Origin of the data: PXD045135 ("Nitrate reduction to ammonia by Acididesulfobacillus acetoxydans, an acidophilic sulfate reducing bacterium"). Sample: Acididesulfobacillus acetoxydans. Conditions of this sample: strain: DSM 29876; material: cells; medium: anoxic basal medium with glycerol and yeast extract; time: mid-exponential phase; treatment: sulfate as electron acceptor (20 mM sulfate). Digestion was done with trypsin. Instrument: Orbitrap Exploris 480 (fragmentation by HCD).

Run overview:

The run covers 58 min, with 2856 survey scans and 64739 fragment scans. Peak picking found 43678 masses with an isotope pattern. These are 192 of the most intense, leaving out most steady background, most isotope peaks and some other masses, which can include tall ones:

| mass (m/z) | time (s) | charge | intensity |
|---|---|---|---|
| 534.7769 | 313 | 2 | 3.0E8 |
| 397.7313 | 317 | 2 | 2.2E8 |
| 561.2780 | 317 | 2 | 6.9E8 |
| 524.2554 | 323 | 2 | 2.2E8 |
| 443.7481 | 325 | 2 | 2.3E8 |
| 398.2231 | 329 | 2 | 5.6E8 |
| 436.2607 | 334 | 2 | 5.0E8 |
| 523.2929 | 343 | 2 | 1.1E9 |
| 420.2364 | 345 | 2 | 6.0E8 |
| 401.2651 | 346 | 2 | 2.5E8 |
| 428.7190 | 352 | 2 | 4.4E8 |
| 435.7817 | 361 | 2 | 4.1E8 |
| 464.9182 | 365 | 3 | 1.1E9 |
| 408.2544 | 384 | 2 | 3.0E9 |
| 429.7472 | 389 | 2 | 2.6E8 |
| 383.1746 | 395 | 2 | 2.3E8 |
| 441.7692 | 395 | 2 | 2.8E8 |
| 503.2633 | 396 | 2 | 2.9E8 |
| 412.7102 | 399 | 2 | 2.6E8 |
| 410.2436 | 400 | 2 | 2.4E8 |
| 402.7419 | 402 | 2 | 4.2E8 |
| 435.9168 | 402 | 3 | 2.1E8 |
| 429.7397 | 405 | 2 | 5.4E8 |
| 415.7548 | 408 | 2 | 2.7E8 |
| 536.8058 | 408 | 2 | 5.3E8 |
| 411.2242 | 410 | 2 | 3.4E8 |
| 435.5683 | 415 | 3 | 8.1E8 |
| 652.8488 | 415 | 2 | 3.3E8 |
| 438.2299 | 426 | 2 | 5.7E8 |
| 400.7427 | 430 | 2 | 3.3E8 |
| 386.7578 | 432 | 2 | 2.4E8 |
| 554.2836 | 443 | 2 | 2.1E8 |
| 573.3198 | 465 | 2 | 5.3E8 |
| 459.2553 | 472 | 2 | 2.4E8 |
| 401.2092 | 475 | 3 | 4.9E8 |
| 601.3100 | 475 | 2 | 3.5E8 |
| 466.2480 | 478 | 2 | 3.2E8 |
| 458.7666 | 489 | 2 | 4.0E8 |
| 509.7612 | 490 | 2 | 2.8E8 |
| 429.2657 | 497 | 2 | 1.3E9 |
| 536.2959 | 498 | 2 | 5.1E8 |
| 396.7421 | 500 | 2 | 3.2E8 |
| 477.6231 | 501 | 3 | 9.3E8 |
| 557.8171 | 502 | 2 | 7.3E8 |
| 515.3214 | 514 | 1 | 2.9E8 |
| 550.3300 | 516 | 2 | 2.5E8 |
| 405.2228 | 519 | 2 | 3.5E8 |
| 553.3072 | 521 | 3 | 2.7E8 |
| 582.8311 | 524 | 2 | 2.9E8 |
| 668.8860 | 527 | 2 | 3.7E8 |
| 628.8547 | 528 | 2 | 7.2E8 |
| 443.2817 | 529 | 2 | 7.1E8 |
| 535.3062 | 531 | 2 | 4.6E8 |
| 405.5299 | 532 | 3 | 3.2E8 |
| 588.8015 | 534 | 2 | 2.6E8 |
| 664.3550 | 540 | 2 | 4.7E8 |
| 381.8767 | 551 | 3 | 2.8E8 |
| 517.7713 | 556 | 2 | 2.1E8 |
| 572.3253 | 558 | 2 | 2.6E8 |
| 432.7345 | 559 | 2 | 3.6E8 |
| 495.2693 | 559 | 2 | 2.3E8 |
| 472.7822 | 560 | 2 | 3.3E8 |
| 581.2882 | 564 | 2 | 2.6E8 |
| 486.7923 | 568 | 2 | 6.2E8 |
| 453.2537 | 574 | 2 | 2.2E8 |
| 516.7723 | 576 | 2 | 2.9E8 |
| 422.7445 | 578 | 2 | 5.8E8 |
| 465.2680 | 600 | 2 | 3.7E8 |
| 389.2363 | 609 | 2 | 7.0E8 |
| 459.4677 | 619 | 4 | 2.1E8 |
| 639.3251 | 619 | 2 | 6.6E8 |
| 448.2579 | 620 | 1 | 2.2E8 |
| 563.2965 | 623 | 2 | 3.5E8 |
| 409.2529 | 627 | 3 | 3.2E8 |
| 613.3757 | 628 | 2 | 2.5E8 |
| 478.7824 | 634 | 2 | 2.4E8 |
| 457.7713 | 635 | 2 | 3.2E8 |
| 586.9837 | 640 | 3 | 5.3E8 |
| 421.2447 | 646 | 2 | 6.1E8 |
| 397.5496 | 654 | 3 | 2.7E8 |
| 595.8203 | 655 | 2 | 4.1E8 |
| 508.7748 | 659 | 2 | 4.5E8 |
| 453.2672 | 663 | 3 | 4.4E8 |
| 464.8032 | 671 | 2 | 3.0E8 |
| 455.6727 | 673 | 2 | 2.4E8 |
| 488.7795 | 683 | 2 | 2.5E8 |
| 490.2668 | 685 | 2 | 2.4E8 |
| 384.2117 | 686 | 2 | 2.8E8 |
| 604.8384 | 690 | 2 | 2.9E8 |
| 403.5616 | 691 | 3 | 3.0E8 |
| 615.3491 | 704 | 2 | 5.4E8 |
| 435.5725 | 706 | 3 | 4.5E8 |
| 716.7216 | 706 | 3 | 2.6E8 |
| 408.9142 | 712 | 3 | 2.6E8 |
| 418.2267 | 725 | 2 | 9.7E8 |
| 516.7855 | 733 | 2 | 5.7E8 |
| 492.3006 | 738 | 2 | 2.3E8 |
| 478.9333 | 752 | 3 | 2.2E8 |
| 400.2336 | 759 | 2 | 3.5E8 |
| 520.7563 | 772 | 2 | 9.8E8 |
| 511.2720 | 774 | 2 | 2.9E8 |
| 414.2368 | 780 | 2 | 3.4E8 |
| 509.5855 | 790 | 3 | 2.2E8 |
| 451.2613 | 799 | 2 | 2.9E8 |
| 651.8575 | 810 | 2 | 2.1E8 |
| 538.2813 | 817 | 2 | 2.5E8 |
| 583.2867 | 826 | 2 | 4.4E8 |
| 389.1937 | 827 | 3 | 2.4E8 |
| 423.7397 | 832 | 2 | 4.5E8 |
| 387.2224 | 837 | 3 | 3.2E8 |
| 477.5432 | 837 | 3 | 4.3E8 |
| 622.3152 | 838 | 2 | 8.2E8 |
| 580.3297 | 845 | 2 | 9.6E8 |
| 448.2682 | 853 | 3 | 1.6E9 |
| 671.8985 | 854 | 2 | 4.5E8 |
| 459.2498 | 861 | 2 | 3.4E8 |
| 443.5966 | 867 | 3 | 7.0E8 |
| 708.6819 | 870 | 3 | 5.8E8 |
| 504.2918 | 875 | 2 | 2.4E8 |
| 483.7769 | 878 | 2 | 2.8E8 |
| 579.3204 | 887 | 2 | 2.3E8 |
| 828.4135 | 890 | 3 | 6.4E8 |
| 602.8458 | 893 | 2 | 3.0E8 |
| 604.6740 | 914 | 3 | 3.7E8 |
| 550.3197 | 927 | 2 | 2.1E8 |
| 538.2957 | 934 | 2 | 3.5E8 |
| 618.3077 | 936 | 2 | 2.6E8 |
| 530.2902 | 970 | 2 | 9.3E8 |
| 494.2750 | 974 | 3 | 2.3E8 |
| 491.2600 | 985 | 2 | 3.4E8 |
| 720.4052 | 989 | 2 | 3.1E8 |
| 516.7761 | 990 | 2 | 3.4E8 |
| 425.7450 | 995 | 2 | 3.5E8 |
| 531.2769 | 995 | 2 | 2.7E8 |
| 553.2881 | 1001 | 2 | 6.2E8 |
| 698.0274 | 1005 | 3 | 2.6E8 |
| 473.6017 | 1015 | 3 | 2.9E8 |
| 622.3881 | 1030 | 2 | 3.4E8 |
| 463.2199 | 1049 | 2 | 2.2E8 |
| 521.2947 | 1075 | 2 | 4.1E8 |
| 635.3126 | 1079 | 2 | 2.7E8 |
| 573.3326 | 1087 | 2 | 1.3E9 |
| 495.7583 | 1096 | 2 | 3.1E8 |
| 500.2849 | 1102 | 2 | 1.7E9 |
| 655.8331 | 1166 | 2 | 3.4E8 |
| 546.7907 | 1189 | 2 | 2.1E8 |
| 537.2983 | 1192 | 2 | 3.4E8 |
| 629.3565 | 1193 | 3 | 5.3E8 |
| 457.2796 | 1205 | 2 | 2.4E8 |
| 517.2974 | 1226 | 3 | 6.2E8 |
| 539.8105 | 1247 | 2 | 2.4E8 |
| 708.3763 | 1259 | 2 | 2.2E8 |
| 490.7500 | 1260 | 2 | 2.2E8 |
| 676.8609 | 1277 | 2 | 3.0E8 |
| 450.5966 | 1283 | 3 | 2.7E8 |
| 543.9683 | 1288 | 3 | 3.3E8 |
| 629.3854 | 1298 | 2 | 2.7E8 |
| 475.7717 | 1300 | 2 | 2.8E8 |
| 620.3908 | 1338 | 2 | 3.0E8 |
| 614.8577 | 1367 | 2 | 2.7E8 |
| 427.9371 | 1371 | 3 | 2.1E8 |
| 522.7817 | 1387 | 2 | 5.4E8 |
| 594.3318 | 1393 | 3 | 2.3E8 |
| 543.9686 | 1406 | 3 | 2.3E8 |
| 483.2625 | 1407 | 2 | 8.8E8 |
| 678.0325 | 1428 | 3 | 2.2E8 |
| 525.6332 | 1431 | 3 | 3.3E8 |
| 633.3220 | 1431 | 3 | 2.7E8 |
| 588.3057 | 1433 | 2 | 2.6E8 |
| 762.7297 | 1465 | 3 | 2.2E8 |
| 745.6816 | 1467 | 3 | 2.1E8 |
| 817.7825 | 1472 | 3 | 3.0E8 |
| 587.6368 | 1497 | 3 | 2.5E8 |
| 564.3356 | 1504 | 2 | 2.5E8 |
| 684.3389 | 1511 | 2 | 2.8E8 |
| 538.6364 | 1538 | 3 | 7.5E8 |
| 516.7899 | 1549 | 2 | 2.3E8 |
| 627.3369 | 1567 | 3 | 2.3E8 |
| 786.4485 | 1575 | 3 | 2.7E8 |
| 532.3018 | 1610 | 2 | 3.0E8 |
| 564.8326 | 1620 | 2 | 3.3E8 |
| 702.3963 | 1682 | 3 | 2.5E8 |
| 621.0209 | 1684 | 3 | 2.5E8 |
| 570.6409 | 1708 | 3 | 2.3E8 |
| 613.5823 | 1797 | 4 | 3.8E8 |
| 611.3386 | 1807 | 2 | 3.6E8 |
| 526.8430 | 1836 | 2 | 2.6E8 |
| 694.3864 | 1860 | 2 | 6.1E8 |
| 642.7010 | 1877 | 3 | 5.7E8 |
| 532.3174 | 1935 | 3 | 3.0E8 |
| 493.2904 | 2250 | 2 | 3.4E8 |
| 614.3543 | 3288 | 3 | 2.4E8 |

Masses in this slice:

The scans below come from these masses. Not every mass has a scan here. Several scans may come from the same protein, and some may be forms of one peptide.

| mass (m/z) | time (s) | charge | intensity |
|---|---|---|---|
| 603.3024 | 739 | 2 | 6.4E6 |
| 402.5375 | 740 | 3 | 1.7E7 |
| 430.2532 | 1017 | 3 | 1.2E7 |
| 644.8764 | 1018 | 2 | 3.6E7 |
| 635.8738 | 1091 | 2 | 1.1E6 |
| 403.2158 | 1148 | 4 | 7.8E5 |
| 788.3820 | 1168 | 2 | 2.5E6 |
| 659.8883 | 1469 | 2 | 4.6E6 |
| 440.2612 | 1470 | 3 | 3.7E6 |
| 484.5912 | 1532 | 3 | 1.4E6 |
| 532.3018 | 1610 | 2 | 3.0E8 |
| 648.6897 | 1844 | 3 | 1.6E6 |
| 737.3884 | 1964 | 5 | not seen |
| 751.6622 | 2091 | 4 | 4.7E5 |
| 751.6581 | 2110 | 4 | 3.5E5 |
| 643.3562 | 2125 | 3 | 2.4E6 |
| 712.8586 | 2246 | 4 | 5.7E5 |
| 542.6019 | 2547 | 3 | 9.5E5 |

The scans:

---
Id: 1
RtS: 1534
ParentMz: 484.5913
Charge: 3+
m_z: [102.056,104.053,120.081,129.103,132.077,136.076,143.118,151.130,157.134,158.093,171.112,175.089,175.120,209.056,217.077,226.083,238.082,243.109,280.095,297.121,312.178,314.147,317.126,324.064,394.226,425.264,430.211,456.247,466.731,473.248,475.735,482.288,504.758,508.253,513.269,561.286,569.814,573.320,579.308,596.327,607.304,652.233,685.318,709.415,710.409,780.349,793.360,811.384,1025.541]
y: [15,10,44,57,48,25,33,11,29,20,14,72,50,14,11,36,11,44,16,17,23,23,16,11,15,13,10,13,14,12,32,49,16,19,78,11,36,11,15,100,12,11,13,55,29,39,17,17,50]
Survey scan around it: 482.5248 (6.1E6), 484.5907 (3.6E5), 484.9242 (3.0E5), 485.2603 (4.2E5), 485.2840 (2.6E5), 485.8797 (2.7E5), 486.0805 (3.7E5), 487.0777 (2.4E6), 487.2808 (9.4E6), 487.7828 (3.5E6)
Ions assigned:
| m/z | ion |
|---|---|
| 596.33 | y5 |
| 513.27 | y9(2+) |
| 709.42 | y6 |
| 175.12 | y1 |
| 1025.54 | y9 |
| 482.29 | y4 |
| 243.11 | b2 |
| 226.08 | b2-NH3 |
| 569.81 | y10(2+) |
| 143.12 | int. LG-CO |
| 314.15 | b3 |
| 312.18 | y2 |
| 158.09 | y1-NH3 |
| 297.12 | b3-NH3 |
| 504.76 | y9-NH3(2+) |
| 317.13 | int. GGW[Oxidation] |
| 579.31 | y5-NH3 |
| 171.11 | int. LG |
| 425.26 | y3 |
| 456.25 | y7(2+) |
| 430.21 | int. W[Oxidation]LN |
Matches:
1) NQALGGW[Oxidation]LNGLHR (90%)
Source protein: CoB--CoM heterodisulfide reductase 1 iron-sulfur subunit A (DEACI_0457, A0A8S0W1S7)

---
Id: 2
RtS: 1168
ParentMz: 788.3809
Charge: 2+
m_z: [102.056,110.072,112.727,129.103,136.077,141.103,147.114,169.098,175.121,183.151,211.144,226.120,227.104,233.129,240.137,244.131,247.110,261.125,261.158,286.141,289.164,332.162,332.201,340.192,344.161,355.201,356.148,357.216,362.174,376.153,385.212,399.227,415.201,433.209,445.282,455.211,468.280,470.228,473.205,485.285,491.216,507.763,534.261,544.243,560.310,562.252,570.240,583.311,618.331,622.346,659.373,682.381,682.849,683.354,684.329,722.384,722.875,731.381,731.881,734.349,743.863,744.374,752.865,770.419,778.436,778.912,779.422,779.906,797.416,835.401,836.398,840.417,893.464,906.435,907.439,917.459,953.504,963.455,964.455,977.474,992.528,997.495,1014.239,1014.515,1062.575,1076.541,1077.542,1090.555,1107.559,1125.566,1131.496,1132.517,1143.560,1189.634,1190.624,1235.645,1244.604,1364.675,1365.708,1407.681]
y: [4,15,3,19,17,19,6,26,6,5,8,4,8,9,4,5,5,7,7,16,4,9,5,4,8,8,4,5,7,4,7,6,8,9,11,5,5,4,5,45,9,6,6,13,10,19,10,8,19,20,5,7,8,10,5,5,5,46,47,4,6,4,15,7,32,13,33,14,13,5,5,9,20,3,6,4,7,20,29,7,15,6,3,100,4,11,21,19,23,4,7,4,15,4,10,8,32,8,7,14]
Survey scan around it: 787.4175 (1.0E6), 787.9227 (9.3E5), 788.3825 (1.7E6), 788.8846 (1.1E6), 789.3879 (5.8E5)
Ions assigned:
| m/z | ion |
|---|---|
| 1014.52 | y9 |
| 1244.60 | y11 |
| 169.10 | b2 |
| 141.10 | a2 |
| 129.10 | y1-H2O |
| 562.25 | b5 |
| 136.08 | imm(Y) |
| 752.87 | y13(2+) |
| 1143.56 | y10 |
| 1407.68 | y12 |
| 544.24 | b5-H2O |
| 445.28 | y4 |
| 560.31 | y5 |
| 570.24 | int. PEEVD |
| 433.21 | b4 |
| 491.22 | int. PYTE |
| 332.16 | b3 |
| 415.20 | b4-H2O |
| 344.16 | int. PYT-H2O |
| 261.16 | y2 |
| 362.17 | int. PYT |
| 770.42 | y7-H2O |
| 1131.50 | b10 |
| 507.76 | y9(2+) |
| 743.86 | y13-H2O(2+) |
| 534.26 | a5 |
| 997.50 | y9-NH3 |
| 399.23 | int. VDIA |
| 147.11 | y1 |
| 332.20 | y3 |
| 244.13 | y2-NH3 |
| 659.37 | y6 |
| 1125.57 | y10-H2O |
| 917.46 | y8 |
| 102.06 | imm(E) |
| 356.15 | int. EPE |
Matches:
1) APYTEPEEVDIANK (99%)
Source protein: CoB--CoM heterodisulfide reductase 1 iron-sulfur subunit A (DEACI_0457, A0A8S0W1S7)
Probable second peptide in the scan: VGEVILGATSEQGGTR/2 at m/z 787.42, with y1 175.12, b3 286.14, b4 385.21, y7 734.35, y8 835.40, y9 906.44, y10 963.46, y11 1076.54

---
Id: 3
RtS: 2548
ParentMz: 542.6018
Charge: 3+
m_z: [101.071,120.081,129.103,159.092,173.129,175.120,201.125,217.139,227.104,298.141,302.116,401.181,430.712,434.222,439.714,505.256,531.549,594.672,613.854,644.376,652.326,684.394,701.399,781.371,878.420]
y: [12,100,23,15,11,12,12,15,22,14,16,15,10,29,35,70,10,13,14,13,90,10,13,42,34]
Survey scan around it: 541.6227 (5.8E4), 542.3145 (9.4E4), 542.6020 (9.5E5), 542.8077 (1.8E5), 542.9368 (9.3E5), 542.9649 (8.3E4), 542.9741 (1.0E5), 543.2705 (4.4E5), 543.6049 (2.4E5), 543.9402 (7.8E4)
Ions assigned:
| m/z | ion |
|---|---|
| 120.08 | imm(F) |
| 652.33 | y5 |
| 505.26 | y4 |
| 781.37 | y6 |
| 439.71 | y7(2+) |
| 878.42 | y7 |
| 434.22 | y3 |
| 227.10 | int. PE |
| 302.12 | int. WD |
| 159.09 | imm(W) |
| 401.18 | b3 |
| 201.13 | int. LS |
| 101.07 | imm(Q) |
| 175.12 | y1 |
| 173.13 | int. LS-CO |
| 430.71 | y7-H2O(2+) |
Matches:
1) VWDLSFPEFAMQR (99%)
Source protein: CoB--CoM heterodisulfide reductase 1 iron-sulfur subunit A (DEACI_0457, A0A8S0W1S7)

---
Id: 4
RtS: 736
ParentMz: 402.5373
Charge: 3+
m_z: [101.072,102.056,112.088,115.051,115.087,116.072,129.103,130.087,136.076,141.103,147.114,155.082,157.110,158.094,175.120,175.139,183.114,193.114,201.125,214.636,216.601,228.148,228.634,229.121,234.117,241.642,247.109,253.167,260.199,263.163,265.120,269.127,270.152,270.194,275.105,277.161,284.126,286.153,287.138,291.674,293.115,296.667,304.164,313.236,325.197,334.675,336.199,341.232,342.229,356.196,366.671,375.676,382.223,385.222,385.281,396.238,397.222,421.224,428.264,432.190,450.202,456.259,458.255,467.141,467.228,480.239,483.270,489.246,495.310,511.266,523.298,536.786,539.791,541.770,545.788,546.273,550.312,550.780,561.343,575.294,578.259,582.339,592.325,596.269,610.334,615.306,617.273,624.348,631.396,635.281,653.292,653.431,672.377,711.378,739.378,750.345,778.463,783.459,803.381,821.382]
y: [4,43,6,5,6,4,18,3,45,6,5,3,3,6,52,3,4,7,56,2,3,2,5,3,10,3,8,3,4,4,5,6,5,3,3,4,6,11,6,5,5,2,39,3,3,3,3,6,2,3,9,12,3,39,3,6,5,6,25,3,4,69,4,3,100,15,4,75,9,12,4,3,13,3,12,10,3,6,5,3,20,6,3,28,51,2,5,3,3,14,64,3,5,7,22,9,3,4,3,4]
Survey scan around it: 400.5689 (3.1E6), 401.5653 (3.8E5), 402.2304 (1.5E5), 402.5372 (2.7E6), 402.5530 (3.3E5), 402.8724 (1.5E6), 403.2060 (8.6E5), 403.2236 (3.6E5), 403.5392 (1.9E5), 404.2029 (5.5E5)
Ions assigned:
| m/z | ion |
|---|---|
| 467.23 | y3 |
| 489.25 | y8(2+) |
| 456.26 | b4 |
| 653.29 | y5 |
| 201.13 | a2 |
| 175.12 | y1 |
| 610.33 | b6 |
| 136.08 | imm(Y) |
| 102.06 | imm(E) |
| 304.16 | y2 |
| 385.22 | b3 |
| 596.27 | y4 |
| 428.26 | a4 |
| 739.38 | b7 |
| 578.26 | y4-H2O |
| 480.24 | y8-H2O(2+) |
| 635.28 | y5-H2O |
| 375.68 | y6(2+) |
| 545.79 | y9(2+) |
| 286.15 | y2-H2O |
| 234.12 | y3(2+) |
| 750.35 | y6 |
| 366.67 | y6-H2O(2+) |
| 711.38 | a7 |
| 193.11 | b3(2+) |
| 112.09 | imm(R-NH3) |
| 582.34 | a6 |
| 287.14 | y2-NH3 |
| 341.23 | int. LRA |
| 284.13 | int. PGE |
| 158.09 | y1-NH3 |
| 293.12 | int. EY |
| 228.63 | b4(2+) |
| 265.12 | int. EY-CO |
| 450.20 | y3-NH3 |
| 821.38 | y7 |
| 277.16 | b5(2+) |
| 536.79 | y9-H2O(2+) |
| 592.33 | b6-H2O |
| 270.19 | int. LR |
| 155.08 | int. PG |
| 382.22 | int. RAPG |
| 325.20 | int. RAP |
| 157.11 | y1-H2O |
| 229.12 | b2 |
| 275.11 | int. EY-H2O |
| 228.15 | int. RA |
| 296.67 | b6-H2O(2+) |
Matches:
1) DLRAPGEYER (99%)
Source protein: CoB--CoM heterodisulfide reductase 1 iron-sulfur subunit A (DEACI_0457, A0A8S0W1S7)

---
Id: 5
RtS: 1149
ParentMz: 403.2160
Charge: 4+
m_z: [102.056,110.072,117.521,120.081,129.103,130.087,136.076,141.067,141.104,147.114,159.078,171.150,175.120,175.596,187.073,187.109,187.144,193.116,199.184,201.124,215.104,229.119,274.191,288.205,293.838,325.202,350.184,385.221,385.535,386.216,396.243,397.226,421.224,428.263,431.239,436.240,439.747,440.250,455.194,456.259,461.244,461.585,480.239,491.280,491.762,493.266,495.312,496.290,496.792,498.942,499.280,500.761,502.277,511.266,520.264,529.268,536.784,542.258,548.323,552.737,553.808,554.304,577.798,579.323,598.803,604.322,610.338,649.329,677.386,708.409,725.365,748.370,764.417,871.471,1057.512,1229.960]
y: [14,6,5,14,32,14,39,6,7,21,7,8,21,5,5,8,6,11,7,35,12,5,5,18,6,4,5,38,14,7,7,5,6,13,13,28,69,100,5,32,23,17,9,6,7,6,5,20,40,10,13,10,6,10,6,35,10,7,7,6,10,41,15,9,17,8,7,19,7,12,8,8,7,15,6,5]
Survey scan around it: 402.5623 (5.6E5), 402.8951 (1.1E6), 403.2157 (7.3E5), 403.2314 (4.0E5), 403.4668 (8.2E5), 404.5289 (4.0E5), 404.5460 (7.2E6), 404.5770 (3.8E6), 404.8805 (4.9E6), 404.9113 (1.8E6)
Relative to scan 4, the neutral mass is about 404.24 Da heavier. Shared peaks include that scan's b2, b3, b3(2+), b4 and b6. Shifted by that mass, divided by the ion's charge: that scan's y2 to 708.41 (y5 here), y3 to 871.47 (y6 here), y3(2+) to 436.24 (y6(2+) here), y6(2+) to 577.80 (y9(2+) here).
Ions assigned:
| m/z | ion |
|---|---|
| 136.08 | imm(Y) |
| 385.22 | b3 |
| 201.12 | a2 |
| 529.27 | y8(2+) |
| 456.26 | b4 |
| 129.10 | y1-H2O |
| 436.24 | y6(2+) |
| 461.24 | y11(3+) |
| 147.11 | y1 |
| 577.80 | y9(2+) |
| 871.47 | y6 |
| 102.06 | imm(E) |
| 130.09 | y1-NH3 |
| 385.54 | y9(3+) |
| 428.26 | a4 |
| 499.28 | y12(3+) iso1 |
| 708.41 | y5 |
| 193.12 | b3(2+) |
| 500.76 | y7(2+) |
| 498.94 | y12(3+) |
| 610.34 | b6 |
| 520.26 | y8-H2O(2+) |
| 229.12 | b2 |
| 325.20 | int. RAP |
Matches:
1) DLRAPGEYERLYK (99%)
Source protein: CoB--CoM heterodisulfide reductase 1 iron-sulfur subunit A (DEACI_0457, A0A8S0W1S7)

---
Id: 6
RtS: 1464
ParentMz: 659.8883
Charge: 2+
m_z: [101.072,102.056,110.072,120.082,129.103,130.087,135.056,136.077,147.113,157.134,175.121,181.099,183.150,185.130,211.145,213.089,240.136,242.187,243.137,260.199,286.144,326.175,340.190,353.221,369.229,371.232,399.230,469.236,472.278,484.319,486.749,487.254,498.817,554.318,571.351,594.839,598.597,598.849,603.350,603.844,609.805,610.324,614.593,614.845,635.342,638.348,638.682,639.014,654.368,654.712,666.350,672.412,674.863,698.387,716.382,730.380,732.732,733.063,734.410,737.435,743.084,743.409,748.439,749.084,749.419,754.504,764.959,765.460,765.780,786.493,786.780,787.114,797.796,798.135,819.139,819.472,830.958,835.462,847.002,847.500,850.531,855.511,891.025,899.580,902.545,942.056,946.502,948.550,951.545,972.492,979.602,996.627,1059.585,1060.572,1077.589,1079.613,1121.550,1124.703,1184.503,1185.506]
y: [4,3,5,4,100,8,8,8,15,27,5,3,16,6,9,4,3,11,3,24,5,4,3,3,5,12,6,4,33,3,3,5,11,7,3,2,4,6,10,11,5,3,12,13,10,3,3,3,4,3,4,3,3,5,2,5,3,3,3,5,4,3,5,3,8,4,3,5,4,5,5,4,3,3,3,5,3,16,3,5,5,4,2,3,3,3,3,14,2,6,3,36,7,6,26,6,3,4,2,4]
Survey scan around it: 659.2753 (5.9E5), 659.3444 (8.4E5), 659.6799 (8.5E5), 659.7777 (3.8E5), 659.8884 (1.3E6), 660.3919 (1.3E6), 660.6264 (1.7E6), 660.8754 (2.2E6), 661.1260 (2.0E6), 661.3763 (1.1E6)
Ions assigned:
| m/z | ion |
|---|---|
| 129.10 | y1-H2O |
| 472.28 | y4 |
| 1077.59 | y9 |
| 260.20 | y2 |
| 835.46 | y7 |
| 147.11 | y1 |
| 948.55 | y8 |
| 371.23 | b3 |
| 242.19 | b2 |
| 603.35 | y10(2+) |
| 635.34 | y5 |
| 130.09 | y1-NH3 |
| 136.08 | imm(Y) |
| 554.32 | b5-NH3 |
| 1059.59 | b9 |
| 1060.57 | y9-NH3 |
| 847.50 | b7 |
| 748.44 | y6 |
| 326.18 | int. PDL |
| 353.22 | b3-H2O |
| 102.06 | imm(E) |
| 571.35 | b5 |
| 484.32 | b4 |
| 594.84 | y10-NH3(2+) |
Matches:
1) IKELSLYPDLK (99%)
Source protein: CoB--CoM heterodisulfide reductase 1 iron-sulfur subunit A (DEACI_0457, A0A8S0W1S7)

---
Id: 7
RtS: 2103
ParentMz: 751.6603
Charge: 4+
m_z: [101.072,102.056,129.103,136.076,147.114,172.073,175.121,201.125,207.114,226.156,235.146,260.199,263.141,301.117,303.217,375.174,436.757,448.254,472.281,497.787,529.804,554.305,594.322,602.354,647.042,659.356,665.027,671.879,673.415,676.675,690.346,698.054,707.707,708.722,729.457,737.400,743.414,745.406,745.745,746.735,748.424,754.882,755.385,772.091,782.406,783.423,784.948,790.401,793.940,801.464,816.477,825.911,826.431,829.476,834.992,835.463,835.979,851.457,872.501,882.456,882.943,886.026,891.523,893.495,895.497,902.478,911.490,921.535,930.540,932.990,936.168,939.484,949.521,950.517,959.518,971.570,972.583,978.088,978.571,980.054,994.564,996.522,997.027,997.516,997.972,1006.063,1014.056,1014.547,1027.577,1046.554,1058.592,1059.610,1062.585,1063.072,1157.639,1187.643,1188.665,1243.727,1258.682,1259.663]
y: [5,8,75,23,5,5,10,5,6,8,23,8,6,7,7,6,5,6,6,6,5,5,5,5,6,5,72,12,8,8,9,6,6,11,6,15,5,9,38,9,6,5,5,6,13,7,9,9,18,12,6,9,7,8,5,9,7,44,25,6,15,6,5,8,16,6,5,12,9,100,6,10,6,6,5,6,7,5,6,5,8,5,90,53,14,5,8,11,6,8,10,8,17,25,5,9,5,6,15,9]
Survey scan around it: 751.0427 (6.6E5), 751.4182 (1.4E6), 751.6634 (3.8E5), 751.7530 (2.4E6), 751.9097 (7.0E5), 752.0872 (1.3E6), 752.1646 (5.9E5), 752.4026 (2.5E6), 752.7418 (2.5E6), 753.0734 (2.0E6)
Compared with scan 6, the neutral mass is about 1684.85 Da heavier. Shared peaks include scan 6's y1, y2, y4, y6 and y7.
Ions assigned:
| m/z | ion |
|---|---|
| 129.10 | y1-H2O |
| 136.08 | imm(Y) |
| 921.54 | y16-H2O(2+) |
| 930.54 | y16(2+) |
| 835.46 | y7 |
| 690.35 | b6 |
| 260.20 | y2 |
| 102.06 | imm(E) |
| 472.28 | y4 |
| 971.57 | y17-NH3(2+) |
| 816.48 | y14(2+) |
| 772.09 | y20(3+) |
| 748.42 | y6 |
| 980.05 | y17(2+) |
| 1188.67 | y10-NH3 |
| 147.11 | y1 |
| 1157.64 | y20(2+) |
Matches:
1) KAPYTEPEEVDIANKIKELSLYPDLK (90%)
Source protein: CoB--CoM heterodisulfide reductase 1 iron-sulfur subunit A (DEACI_0457, A0A8S0W1S7)

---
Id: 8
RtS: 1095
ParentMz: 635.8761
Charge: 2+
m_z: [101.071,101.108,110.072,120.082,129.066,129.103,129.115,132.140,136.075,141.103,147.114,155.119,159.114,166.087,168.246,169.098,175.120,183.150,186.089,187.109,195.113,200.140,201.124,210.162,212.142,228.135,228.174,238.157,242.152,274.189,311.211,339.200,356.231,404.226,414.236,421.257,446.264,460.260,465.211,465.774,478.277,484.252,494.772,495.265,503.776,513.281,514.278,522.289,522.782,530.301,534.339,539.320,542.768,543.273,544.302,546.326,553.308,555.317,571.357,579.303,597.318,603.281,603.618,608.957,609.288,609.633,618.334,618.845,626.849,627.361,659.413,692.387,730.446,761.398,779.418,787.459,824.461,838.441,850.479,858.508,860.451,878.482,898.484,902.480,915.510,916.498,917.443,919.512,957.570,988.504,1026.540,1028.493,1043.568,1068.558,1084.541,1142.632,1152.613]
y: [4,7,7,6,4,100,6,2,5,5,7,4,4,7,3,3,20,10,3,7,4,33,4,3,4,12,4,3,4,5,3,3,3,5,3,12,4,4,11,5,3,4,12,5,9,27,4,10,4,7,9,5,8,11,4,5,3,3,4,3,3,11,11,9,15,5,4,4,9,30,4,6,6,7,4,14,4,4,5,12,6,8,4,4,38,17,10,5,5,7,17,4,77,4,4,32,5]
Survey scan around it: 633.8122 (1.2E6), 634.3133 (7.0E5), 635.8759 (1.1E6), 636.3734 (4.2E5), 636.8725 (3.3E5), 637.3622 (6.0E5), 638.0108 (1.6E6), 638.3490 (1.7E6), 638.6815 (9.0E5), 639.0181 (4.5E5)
Ions assigned:
| m/z | ion |
|---|---|
| 1043.57 | y9 |
| 915.51 | y8 |
| 1142.63 | y10 |
| 627.36 | precursor-NH3(2+) |
| 513.28 | y9-H2O(2+) |
| 175.12 | y1 |
| 1026.54 | y9-NH3 |
| 787.46 | y7 |
| 421.26 | y3 |
| 522.29 | y9(2+) |
| 534.34 | y4 |
| 101.11 | a1 |
| 129.12 | imm(R) |
| 120.08 | imm(F) |
| 404.23 | y3-NH3 |
| 850.48 | b8 |
| 274.19 | y2 |
| 898.48 | y8-NH3 |
| 101.07 | imm(Q) |
| 228.17 | b2 |
| 339.20 | b3-NH3 |
| 210.16 | b2-H2O |
| 356.23 | b3 |
Matches:
1) KVQQD[Dehydrated]GVIFVR (85%)
Source protein: CoB--CoM heterodisulfide reductase 1 iron-sulfur subunit A (DEACI_0457, A0A8S0W1S7)

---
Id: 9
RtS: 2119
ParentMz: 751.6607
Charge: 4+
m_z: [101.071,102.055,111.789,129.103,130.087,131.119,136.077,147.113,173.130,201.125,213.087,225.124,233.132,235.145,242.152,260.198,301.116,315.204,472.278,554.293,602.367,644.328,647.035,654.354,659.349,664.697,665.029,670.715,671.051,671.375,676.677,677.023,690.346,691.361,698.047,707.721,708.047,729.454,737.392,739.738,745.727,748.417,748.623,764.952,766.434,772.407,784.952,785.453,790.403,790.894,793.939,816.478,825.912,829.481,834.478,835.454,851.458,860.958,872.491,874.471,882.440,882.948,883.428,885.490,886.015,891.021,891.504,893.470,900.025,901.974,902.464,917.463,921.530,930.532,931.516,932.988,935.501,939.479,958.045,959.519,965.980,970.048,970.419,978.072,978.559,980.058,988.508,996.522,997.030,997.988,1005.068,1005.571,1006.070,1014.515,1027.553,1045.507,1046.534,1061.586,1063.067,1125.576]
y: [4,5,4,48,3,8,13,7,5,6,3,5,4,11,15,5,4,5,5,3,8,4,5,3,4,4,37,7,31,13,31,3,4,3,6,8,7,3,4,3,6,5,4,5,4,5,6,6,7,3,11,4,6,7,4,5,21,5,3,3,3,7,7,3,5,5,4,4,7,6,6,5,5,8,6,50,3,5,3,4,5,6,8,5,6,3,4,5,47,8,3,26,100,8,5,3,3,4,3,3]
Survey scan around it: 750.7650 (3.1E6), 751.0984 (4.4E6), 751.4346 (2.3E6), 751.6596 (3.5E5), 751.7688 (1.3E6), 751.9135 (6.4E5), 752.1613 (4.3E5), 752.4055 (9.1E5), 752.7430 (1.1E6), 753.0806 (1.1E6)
Same precursor as scan 7 and at about the same time. The peaks in common include that scan's y1, y2, y4, y6, y7, y14(2+), y16(2+) and y17(2+).
Ions assigned:
| m/z | ion |
|---|---|
| 129.10 | y1-H2O |
| 136.08 | imm(Y) |
| 930.53 | y16(2+) |
| 147.11 | y1 |
| 931.52 | y8-NH3 |
| 835.45 | y7 |
| 260.20 | y2 |
| 748.42 | y6 |
| 921.53 | y16-H2O(2+) |
| 102.06 | imm(E) |
| 472.28 | y4 |
| 690.35 | b6 |
| 816.48 | y14(2+) |
| 739.74 | y19(3+) |
| 130.09 | y1-NH3 |
| 935.50 | y24(3+) |
| 980.06 | y17(2+) |
Matches:
1) KAPYTEPEEVDIANKIKELSLYPDLK (90%)
Source protein: CoB--CoM heterodisulfide reductase 1 iron-sulfur subunit A (DEACI_0457, A0A8S0W1S7)

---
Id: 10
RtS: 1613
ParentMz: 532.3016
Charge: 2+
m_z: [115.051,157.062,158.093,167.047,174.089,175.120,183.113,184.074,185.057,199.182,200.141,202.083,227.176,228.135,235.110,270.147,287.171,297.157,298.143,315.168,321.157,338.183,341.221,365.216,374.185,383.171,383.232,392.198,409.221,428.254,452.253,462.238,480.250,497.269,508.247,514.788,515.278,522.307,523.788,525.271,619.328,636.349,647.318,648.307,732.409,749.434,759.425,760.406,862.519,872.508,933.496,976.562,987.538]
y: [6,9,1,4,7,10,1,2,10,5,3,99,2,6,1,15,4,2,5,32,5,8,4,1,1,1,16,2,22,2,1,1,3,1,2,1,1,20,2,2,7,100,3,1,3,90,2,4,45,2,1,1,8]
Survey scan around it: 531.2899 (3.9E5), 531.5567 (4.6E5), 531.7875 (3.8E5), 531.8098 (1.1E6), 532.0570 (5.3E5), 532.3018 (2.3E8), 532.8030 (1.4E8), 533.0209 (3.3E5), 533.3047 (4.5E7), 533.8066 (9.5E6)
Ions assigned:
| m/z | ion |
|---|---|
| 636.35 | y5 |
| 202.08 | b2 |
| 749.43 | y6 |
| 862.52 | y7 |
| 315.17 | b3 |
| 409.22 | y3 |
| 522.31 | y4 |
| 175.12 | y1 |
| 185.06 | b2-NH3 |
| 338.18 | y2 |
| 174.09 | a2 |
| 619.33 | y5-NH3 |
| 228.14 | int. NL |
| 199.18 | int. LL-CO |
| 298.14 | b3-NH3 |
| 321.16 | y2-NH3 |
| 287.17 | a3 |
| 341.22 | int. NLL |
| 200.14 | int. NL-CO |
| 732.41 | y6-NH3 |
| 227.18 | int. LL |
| 392.20 | y3-NH3 |
| 523.79 | precursor-NH3(2+) |
| 297.16 | b3-H2O |
| 428.25 | b4 |
| 525.27 | b5-NH3 |
| 184.07 | b2-H2O |
| 158.09 | y1-NH3 |
| 976.56 | y8 |
| 462.24 | int. NLAY |
| 235.11 | int. AY |
Matches:
1) SNLLNLAYR (99%)
Source protein: CoB--CoM heterodisulfide reductase 1 iron-sulfur subunit A (DEACI_0457, A0A8S0W1S7)

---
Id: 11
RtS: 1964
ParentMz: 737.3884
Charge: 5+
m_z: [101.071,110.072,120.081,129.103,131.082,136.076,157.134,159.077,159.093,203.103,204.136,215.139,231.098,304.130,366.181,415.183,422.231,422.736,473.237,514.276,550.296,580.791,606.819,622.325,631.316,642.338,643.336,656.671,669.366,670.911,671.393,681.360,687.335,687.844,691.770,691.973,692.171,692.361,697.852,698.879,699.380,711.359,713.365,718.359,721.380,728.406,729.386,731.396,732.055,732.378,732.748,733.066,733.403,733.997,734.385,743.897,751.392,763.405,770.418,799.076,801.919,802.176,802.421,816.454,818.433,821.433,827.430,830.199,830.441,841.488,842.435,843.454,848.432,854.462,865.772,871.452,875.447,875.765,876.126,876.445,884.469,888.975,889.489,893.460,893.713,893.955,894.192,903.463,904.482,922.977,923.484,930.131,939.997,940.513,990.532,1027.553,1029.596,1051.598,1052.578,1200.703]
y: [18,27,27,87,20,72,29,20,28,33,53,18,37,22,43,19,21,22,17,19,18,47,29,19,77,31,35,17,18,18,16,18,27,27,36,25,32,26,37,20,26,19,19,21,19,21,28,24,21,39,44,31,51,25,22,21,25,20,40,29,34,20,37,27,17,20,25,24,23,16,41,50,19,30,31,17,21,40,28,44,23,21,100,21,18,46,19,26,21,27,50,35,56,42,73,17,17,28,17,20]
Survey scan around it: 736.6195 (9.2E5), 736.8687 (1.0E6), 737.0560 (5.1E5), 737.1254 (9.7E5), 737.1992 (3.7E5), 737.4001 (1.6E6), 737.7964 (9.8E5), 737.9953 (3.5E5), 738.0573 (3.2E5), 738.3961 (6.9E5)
Ions assigned:
| m/z | ion |
|---|---|
| 129.10 | y1-H2O |
| 990.53 | y28(3+) |
| 136.08 | imm(Y) |
| 940.00 | y18-NH3(2+) |
| 204.14 | y2 |
| 580.79 | b10(2+) |
| 893.96 | b16(2+) |
| 366.18 | b3 |
| 770.42 | y22(3+) |
| 642.34 | y13(2+) |
| 606.82 | y12(2+) |
| 110.07 | imm(H) |
| 687.34 | b12(2+) |
| 120.08 | imm(F) |
| 699.38 | y14(2+) iso1 |
| 884.47 | y17(2+) |
| 743.90 | b13(2+) |
| 728.41 | y7 |
| 875.45 | y17-H2O(2+) |
| 763.41 | y15(2+) |
| 698.88 | y14(2+) |
| 821.43 | b15-NH3(2+) |
| 713.37 | b6 |
| 514.28 | y10(2+) |
| 101.07 | imm(Q) |
| 550.30 | b5 |
| 1027.55 | y10 |
| 473.24 | y5 |
| 841.49 | y8 |
Matches:
1) LDHLAYGKFDNVITAQKLEELAGQGEIVRPGDGK at M+1 (40%)
2) LDHLAYGKFDN[Deamidated]VITAQKLEELAGQGEIVRPGDGK (35%)
3) LDHLAYGKFDNVITAQ[Deamidated]KLEELAGQGEIVRPGDGK (15%)
Source protein: CoB--CoM heterodisulfide reductase 1 iron-sulfur subunit A (DEACI_0457, A0A8S0W1S7)

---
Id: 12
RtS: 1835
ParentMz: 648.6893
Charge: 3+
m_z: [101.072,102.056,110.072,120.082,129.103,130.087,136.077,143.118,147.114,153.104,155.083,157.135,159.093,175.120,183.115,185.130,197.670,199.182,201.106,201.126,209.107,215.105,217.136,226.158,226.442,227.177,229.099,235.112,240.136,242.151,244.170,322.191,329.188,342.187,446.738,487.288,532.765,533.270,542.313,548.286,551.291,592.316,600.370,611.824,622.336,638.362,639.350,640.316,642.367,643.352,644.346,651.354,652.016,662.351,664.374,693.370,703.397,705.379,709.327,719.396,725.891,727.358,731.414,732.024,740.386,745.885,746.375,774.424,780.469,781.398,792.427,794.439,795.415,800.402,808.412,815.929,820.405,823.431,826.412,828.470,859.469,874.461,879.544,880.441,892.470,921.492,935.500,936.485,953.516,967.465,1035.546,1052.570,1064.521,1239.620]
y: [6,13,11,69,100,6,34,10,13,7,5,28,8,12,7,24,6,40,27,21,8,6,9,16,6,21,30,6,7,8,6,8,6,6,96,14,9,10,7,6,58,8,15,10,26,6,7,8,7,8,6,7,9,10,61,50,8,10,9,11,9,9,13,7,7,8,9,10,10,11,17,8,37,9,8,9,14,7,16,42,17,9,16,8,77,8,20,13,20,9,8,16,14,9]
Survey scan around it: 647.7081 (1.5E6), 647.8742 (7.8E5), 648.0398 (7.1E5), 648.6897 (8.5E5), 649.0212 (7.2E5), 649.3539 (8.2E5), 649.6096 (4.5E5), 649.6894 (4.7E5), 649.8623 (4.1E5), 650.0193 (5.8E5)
Ions assigned:
| m/z | ion |
|---|---|
| 129.10 | y1-H2O |
| 446.74 | y8(2+) |
| 892.47 | y8 |
| 120.08 | imm(F) |
| 664.37 | y6 |
| 551.29 | y5 |
| 828.47 | y8-CH4SO |
| 199.18 | a2 |
| 795.42 | y7 |
| 136.08 | imm(Y) |
| 227.18 | b2 |
| 953.52 | b8 |
| 935.50 | b8-H2O |
| 487.29 | y5-CH4SO |
| 731.41 | y7-CH4SO |
| 936.49 | b8-NH3 |
| 147.11 | y1 |
| 725.89 | b13(2+) |
| 874.46 | y8-H2O |
| 815.93 | y14(2+) |
| 1035.55 | b9-NH3 |
| 130.09 | y1-NH3 |
| 342.19 | int. PMI |
Matches:
1) IISFKNYSVPMIGSM[Oxidation]IK (99%)
Source protein: CoB--CoM heterodisulfide reductase 1 iron-sulfur subunit A (DEACI_0457, A0A8S0W1S7)

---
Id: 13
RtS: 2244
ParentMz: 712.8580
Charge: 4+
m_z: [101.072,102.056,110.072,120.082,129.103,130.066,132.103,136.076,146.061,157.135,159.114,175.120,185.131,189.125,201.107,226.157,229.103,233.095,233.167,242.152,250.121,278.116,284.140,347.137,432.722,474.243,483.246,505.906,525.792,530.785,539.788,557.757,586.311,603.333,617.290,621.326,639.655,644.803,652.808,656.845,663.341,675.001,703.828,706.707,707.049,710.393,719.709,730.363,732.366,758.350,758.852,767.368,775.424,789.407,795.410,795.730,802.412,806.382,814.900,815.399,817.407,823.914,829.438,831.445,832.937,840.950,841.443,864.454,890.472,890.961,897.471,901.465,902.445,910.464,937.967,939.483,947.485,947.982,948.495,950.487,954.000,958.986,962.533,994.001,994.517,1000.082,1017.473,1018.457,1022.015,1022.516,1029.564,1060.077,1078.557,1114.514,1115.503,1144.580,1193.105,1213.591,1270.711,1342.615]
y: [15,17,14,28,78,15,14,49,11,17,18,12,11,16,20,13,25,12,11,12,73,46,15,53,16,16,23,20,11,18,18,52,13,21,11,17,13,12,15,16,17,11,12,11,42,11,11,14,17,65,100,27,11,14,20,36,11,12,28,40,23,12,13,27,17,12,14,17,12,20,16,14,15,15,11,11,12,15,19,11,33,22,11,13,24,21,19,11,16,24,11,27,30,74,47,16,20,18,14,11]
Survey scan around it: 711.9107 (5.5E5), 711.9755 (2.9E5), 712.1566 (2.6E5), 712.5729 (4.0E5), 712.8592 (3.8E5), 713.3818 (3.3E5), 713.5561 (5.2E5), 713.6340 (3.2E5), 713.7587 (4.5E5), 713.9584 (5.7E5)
Ions assigned:
| m/z | ion |
|---|---|
| 1114.51 | y9 |
| 250.12 | a2 |
| 347.14 | b3-H2O |
| 557.76 | y9(2+) |
| 136.08 | imm(Y) |
| 278.12 | b2 |
| 1078.56 | y19(2+) |
| 1022.52 | y18(2+) iso1 |
| 795.41 | y21(3+) |
| 1017.47 | y8 |
| 1213.59 | y10 |
| 102.06 | imm(E) |
| 1022.02 | y18(2+) |
| 902.45 | y7 |
| 175.12 | y1 |
| 1342.62 | y11 |
Matches:
1) NYSVPMIGSMIKAIEVPDEDEEKPR at M+1 (90%)
Source protein: CoB--CoM heterodisulfide reductase 1 iron-sulfur subunit A (DEACI_0457, A0A8S0W1S7)

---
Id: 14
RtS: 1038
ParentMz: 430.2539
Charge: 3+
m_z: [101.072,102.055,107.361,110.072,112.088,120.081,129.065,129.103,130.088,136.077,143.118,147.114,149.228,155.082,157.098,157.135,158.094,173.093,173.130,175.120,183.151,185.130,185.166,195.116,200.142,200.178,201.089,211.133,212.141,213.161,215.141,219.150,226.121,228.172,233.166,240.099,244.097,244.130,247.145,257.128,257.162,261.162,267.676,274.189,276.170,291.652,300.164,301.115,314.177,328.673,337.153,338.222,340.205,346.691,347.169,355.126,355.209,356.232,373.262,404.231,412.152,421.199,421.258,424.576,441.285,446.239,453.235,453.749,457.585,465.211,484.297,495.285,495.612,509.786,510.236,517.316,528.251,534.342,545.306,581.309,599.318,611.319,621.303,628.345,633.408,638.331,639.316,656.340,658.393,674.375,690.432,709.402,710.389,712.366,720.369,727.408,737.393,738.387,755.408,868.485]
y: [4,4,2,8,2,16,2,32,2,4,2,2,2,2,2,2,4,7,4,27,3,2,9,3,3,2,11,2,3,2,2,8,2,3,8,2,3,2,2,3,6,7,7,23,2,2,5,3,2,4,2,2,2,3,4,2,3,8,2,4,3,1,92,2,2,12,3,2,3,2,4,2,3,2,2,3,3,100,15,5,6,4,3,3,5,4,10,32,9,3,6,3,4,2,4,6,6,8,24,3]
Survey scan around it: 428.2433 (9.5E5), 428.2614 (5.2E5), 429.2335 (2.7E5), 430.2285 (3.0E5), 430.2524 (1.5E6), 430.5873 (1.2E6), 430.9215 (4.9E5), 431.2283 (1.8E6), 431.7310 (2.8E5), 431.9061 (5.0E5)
Against scan 8, the neutral mass is about 18.00 Da heavier. Shared peaks include scan 8's b2, b3, y1, y2, y3 and y4. Shifted by that mass: that scan's b8 to 868.49.
Ions assigned:
| m/z | ion |
|---|---|
| 534.34 | y4 |
| 421.26 | y3 |
| 656.34 | b6 |
| 129.10 | int. GV-CO |
| 175.12 | y1 |
| 755.41 | b7 |
| 274.19 | y2 |
| 120.08 | imm(F) |
| 639.32 | b6-NH3 |
| 185.17 | int. VI-CO |
| 233.17 | int. IF-CO |
| 356.23 | b3 |
| 738.39 | b7-NH3 |
| 219.15 | int. FV-CO |
| 267.68 | y4(2+) |
| 261.16 | int. IF |
| 599.32 | b5 |
| 737.39 | b7-H2O |
| 727.41 | a7 |
| 257.16 | y2-NH3 |
| 690.43 | y6 |
| 633.41 | y5 |
| 300.16 | b5(2+) |
| 581.31 | b5-H2O |
| 404.23 | y3-NH3 |
| 484.30 | b4 |
| 638.33 | b6-H2O |
| 158.09 | y1-NH3 |
| 101.07 | imm(Q) |
| 328.67 | b6(2+) |
| 628.35 | a6 |
| 517.32 | y4-NH3 |
| 301.12 | int. QDG |
| 868.49 | b8 |
| 228.17 | b2 |
| 200.18 | a2 |
| 338.22 | b3-H2O |
| 213.16 | int. VI |
| 211.13 | y3(2+) |
| 247.15 | int. FV |
| 157.10 | int. GV |
| 424.58 | precursor-NH3(3+) |
| 291.65 | b5-NH3(2+) |
| 112.09 | imm(R-NH3) |
Matches:
1) KVQQDGVIFVR (99%)
Source protein: CoB--CoM heterodisulfide reductase 1 iron-sulfur subunit A (DEACI_0457, A0A8S0W1S7)

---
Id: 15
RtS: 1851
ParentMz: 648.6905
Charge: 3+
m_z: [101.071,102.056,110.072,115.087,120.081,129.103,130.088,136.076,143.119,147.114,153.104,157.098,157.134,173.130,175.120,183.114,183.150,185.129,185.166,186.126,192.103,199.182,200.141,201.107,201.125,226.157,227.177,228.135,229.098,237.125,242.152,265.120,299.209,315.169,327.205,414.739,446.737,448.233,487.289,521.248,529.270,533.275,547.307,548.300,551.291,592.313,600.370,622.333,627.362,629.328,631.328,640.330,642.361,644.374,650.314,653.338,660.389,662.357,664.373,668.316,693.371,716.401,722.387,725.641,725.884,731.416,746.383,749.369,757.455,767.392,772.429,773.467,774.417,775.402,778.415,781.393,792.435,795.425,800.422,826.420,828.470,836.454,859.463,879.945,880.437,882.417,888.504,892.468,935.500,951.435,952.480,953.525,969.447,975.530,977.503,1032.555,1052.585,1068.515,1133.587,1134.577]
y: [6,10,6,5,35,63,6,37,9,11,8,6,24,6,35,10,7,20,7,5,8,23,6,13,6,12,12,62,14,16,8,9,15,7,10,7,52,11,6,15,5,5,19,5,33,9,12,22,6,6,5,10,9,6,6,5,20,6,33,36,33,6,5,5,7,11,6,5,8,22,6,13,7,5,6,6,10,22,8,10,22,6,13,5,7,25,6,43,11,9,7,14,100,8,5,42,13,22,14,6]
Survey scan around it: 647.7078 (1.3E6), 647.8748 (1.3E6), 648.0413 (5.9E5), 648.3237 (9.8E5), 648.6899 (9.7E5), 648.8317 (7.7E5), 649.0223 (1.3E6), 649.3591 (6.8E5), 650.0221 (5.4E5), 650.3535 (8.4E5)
Same precursor as scan 12 and at about the same time. The peaks in common include that scan's b2, b8, y1, y5, y6, y7, y8 and y8(2+).
Ions assigned:
| m/z | ion |
|---|---|
| 129.10 | y1-H2O |
| 446.74 | y8(2+) |
| 892.47 | y8 |
| 136.08 | imm(Y) |
| 120.08 | imm(F) |
| 551.29 | y5 |
| 664.37 | y6 |
| 199.18 | a2 |
| 795.43 | y7 |
| 828.47 | y8-CH4SO |
| 953.53 | b8 |
| 1052.59 | b9 |
| 227.18 | b2 |
| 147.11 | y1 |
| 731.42 | y7-CH4SO |
| 935.50 | b8-H2O |
| 414.74 | y8-CH4SO(2+) |
| 487.29 | y5-CH4SO |
| 130.09 | y1-NH3 |
| 533.28 | y5-H2O |
Matches:
1) IISFKNYSVPMIGSM[Oxidation]IK (99%)
Source protein: CoB--CoM heterodisulfide reductase 1 iron-sulfur subunit A (DEACI_0457, A0A8S0W1S7)

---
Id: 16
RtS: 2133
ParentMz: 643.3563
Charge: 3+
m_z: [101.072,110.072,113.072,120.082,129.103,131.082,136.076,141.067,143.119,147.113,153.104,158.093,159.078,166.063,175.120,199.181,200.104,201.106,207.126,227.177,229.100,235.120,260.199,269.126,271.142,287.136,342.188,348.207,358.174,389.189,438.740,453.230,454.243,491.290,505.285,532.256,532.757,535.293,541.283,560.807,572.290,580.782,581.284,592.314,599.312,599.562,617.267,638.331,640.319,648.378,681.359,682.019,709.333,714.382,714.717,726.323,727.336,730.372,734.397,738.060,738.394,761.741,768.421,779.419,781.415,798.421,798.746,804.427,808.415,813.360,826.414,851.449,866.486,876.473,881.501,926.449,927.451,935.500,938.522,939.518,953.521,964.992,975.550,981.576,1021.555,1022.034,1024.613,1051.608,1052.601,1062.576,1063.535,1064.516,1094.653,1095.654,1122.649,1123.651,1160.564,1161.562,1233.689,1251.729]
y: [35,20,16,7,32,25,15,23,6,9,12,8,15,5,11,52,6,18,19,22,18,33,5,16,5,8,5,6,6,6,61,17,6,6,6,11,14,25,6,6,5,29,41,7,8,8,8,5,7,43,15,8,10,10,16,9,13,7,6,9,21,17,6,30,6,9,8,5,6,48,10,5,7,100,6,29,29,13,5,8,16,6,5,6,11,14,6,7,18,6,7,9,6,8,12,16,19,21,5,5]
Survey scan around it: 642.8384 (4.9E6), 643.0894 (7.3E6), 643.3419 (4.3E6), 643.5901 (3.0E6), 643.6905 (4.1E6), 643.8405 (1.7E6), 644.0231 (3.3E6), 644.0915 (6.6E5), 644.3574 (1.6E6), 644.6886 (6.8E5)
Relative to scan 12, this peptide measures about 16.00 Da lighter. Shared peaks include scan 12's b2, b8 and y1. Moved by the same mass, divided by the ion's charge: that scan's y5 to 535.29, y6 to 648.38, y7 to 779.42, y8 to 876.47, y8(2+) to 438.74.
Ions assigned:
| m/z | ion |
|---|---|
| 876.47 | y8 |
| 438.74 | y8(2+) |
| 199.18 | a2 |
| 648.38 | y6 |
| 129.10 | y1-H2O |
| 779.42 | y7 |
| 535.29 | y5 |
| 227.18 | b2 |
| 953.52 | b8 |
| 136.08 | imm(Y) |
| 935.50 | b8-H2O |
| 826.41 | b15-NH3(2+) |
| 147.11 | y1 |
| 120.08 | imm(F) |
| 866.49 | b7 |
| 734.40 | y13(2+) |
| 389.19 | int. MIGS |
| 1062.58 | y10 |
| 851.45 | y15(2+) |
| 975.55 | y9 |
| 342.19 | int. PMI |
| 260.20 | y2 |
Matches:
1) IISFKNYSVPMIGSMIK (99%)
Source protein: CoB--CoM heterodisulfide reductase 1 iron-sulfur subunit A (DEACI_0457, A0A8S0W1S7)
Probable second peptide in the scan: GTQAAVLVDRFHIPHISTGDMFR/4 at m/z 642.84, with b2 159.08, y1 175.12, b3 287.14, b4 358.17, y3 453.23, y6 726.32, y7 813.36, y8 926.45, y10 1160.56

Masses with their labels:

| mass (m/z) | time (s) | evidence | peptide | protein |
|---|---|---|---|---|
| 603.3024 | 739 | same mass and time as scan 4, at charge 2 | DLRAPGEYER | CoB--CoM heterodisulfide reductase 1 iron-sulfur subunit A (A0A8S0W1S7) |
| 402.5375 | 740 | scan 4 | DLRAPGEYER | CoB--CoM heterodisulfide reductase 1 iron-sulfur subunit A (A0A8S0W1S7) |
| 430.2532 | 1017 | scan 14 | KVQQDGVIFVR | CoB--CoM heterodisulfide reductase 1 iron-sulfur subunit A (A0A8S0W1S7) |
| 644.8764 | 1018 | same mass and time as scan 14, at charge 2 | KVQQDGVIFVR | CoB--CoM heterodisulfide reductase 1 iron-sulfur subunit A (A0A8S0W1S7) |
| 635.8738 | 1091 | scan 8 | KVQQD[Dehydrated]GVIFVR | CoB--CoM heterodisulfide reductase 1 iron-sulfur subunit A (A0A8S0W1S7) |
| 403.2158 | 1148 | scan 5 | DLRAPGEYERLYK | CoB--CoM heterodisulfide reductase 1 iron-sulfur subunit A (A0A8S0W1S7) |
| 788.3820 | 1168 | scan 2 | APYTEPEEVDIANK | CoB--CoM heterodisulfide reductase 1 iron-sulfur subunit A (A0A8S0W1S7) |
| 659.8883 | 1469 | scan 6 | IKELSLYPDLK | CoB--CoM heterodisulfide reductase 1 iron-sulfur subunit A (A0A8S0W1S7) |
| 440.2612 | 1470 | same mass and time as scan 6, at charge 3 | IKELSLYPDLK | CoB--CoM heterodisulfide reductase 1 iron-sulfur subunit A (A0A8S0W1S7) |
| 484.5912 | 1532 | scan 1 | NQALGGW[Oxidation]LNGLHR | CoB--CoM heterodisulfide reductase 1 iron-sulfur subunit A (A0A8S0W1S7) |
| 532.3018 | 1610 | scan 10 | SNLLNLAYR | CoB--CoM heterodisulfide reductase 1 iron-sulfur subunit A (A0A8S0W1S7) |
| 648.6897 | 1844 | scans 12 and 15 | IISFKNYSVPMIGSM[Oxidation]IK | CoB--CoM heterodisulfide reductase 1 iron-sulfur subunit A (A0A8S0W1S7) |
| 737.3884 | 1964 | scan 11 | LDHLAYGKFDNVITAQKLEELAGQGEIVRPGDGK at M+1 (modification uncertain) | CoB--CoM heterodisulfide reductase 1 iron-sulfur subunit A (A0A8S0W1S7) |
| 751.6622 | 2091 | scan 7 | KAPYTEPEEVDIANKIKELSLYPDLK | CoB--CoM heterodisulfide reductase 1 iron-sulfur subunit A (A0A8S0W1S7) |
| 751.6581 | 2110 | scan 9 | KAPYTEPEEVDIANKIKELSLYPDLK | CoB--CoM heterodisulfide reductase 1 iron-sulfur subunit A (A0A8S0W1S7) |
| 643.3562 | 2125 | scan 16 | IISFKNYSVPMIGSMIK | CoB--CoM heterodisulfide reductase 1 iron-sulfur subunit A (A0A8S0W1S7) |
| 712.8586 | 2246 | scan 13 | NYSVPMIGSMIKAIEVPDEDEEKPR at M+1 | CoB--CoM heterodisulfide reductase 1 iron-sulfur subunit A (A0A8S0W1S7) |
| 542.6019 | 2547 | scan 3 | VWDLSFPEFAMQR | CoB--CoM heterodisulfide reductase 1 iron-sulfur subunit A (A0A8S0W1S7) |

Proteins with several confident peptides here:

- Scans 1, 2, 3, 4, 5, 6, 7, 8, 9, 10, 11, 12, 13, 14, 15 and 16: 12 peptides of CoB--CoM heterodisulfide reductase 1 iron-sulfur subunit A (DEACI_0457, A0A8S0W1S7). These scans cover residues 168-180, 185-210, 259-292, 344-367, 439-447, 519-531 and 576-605 of its 738 residues.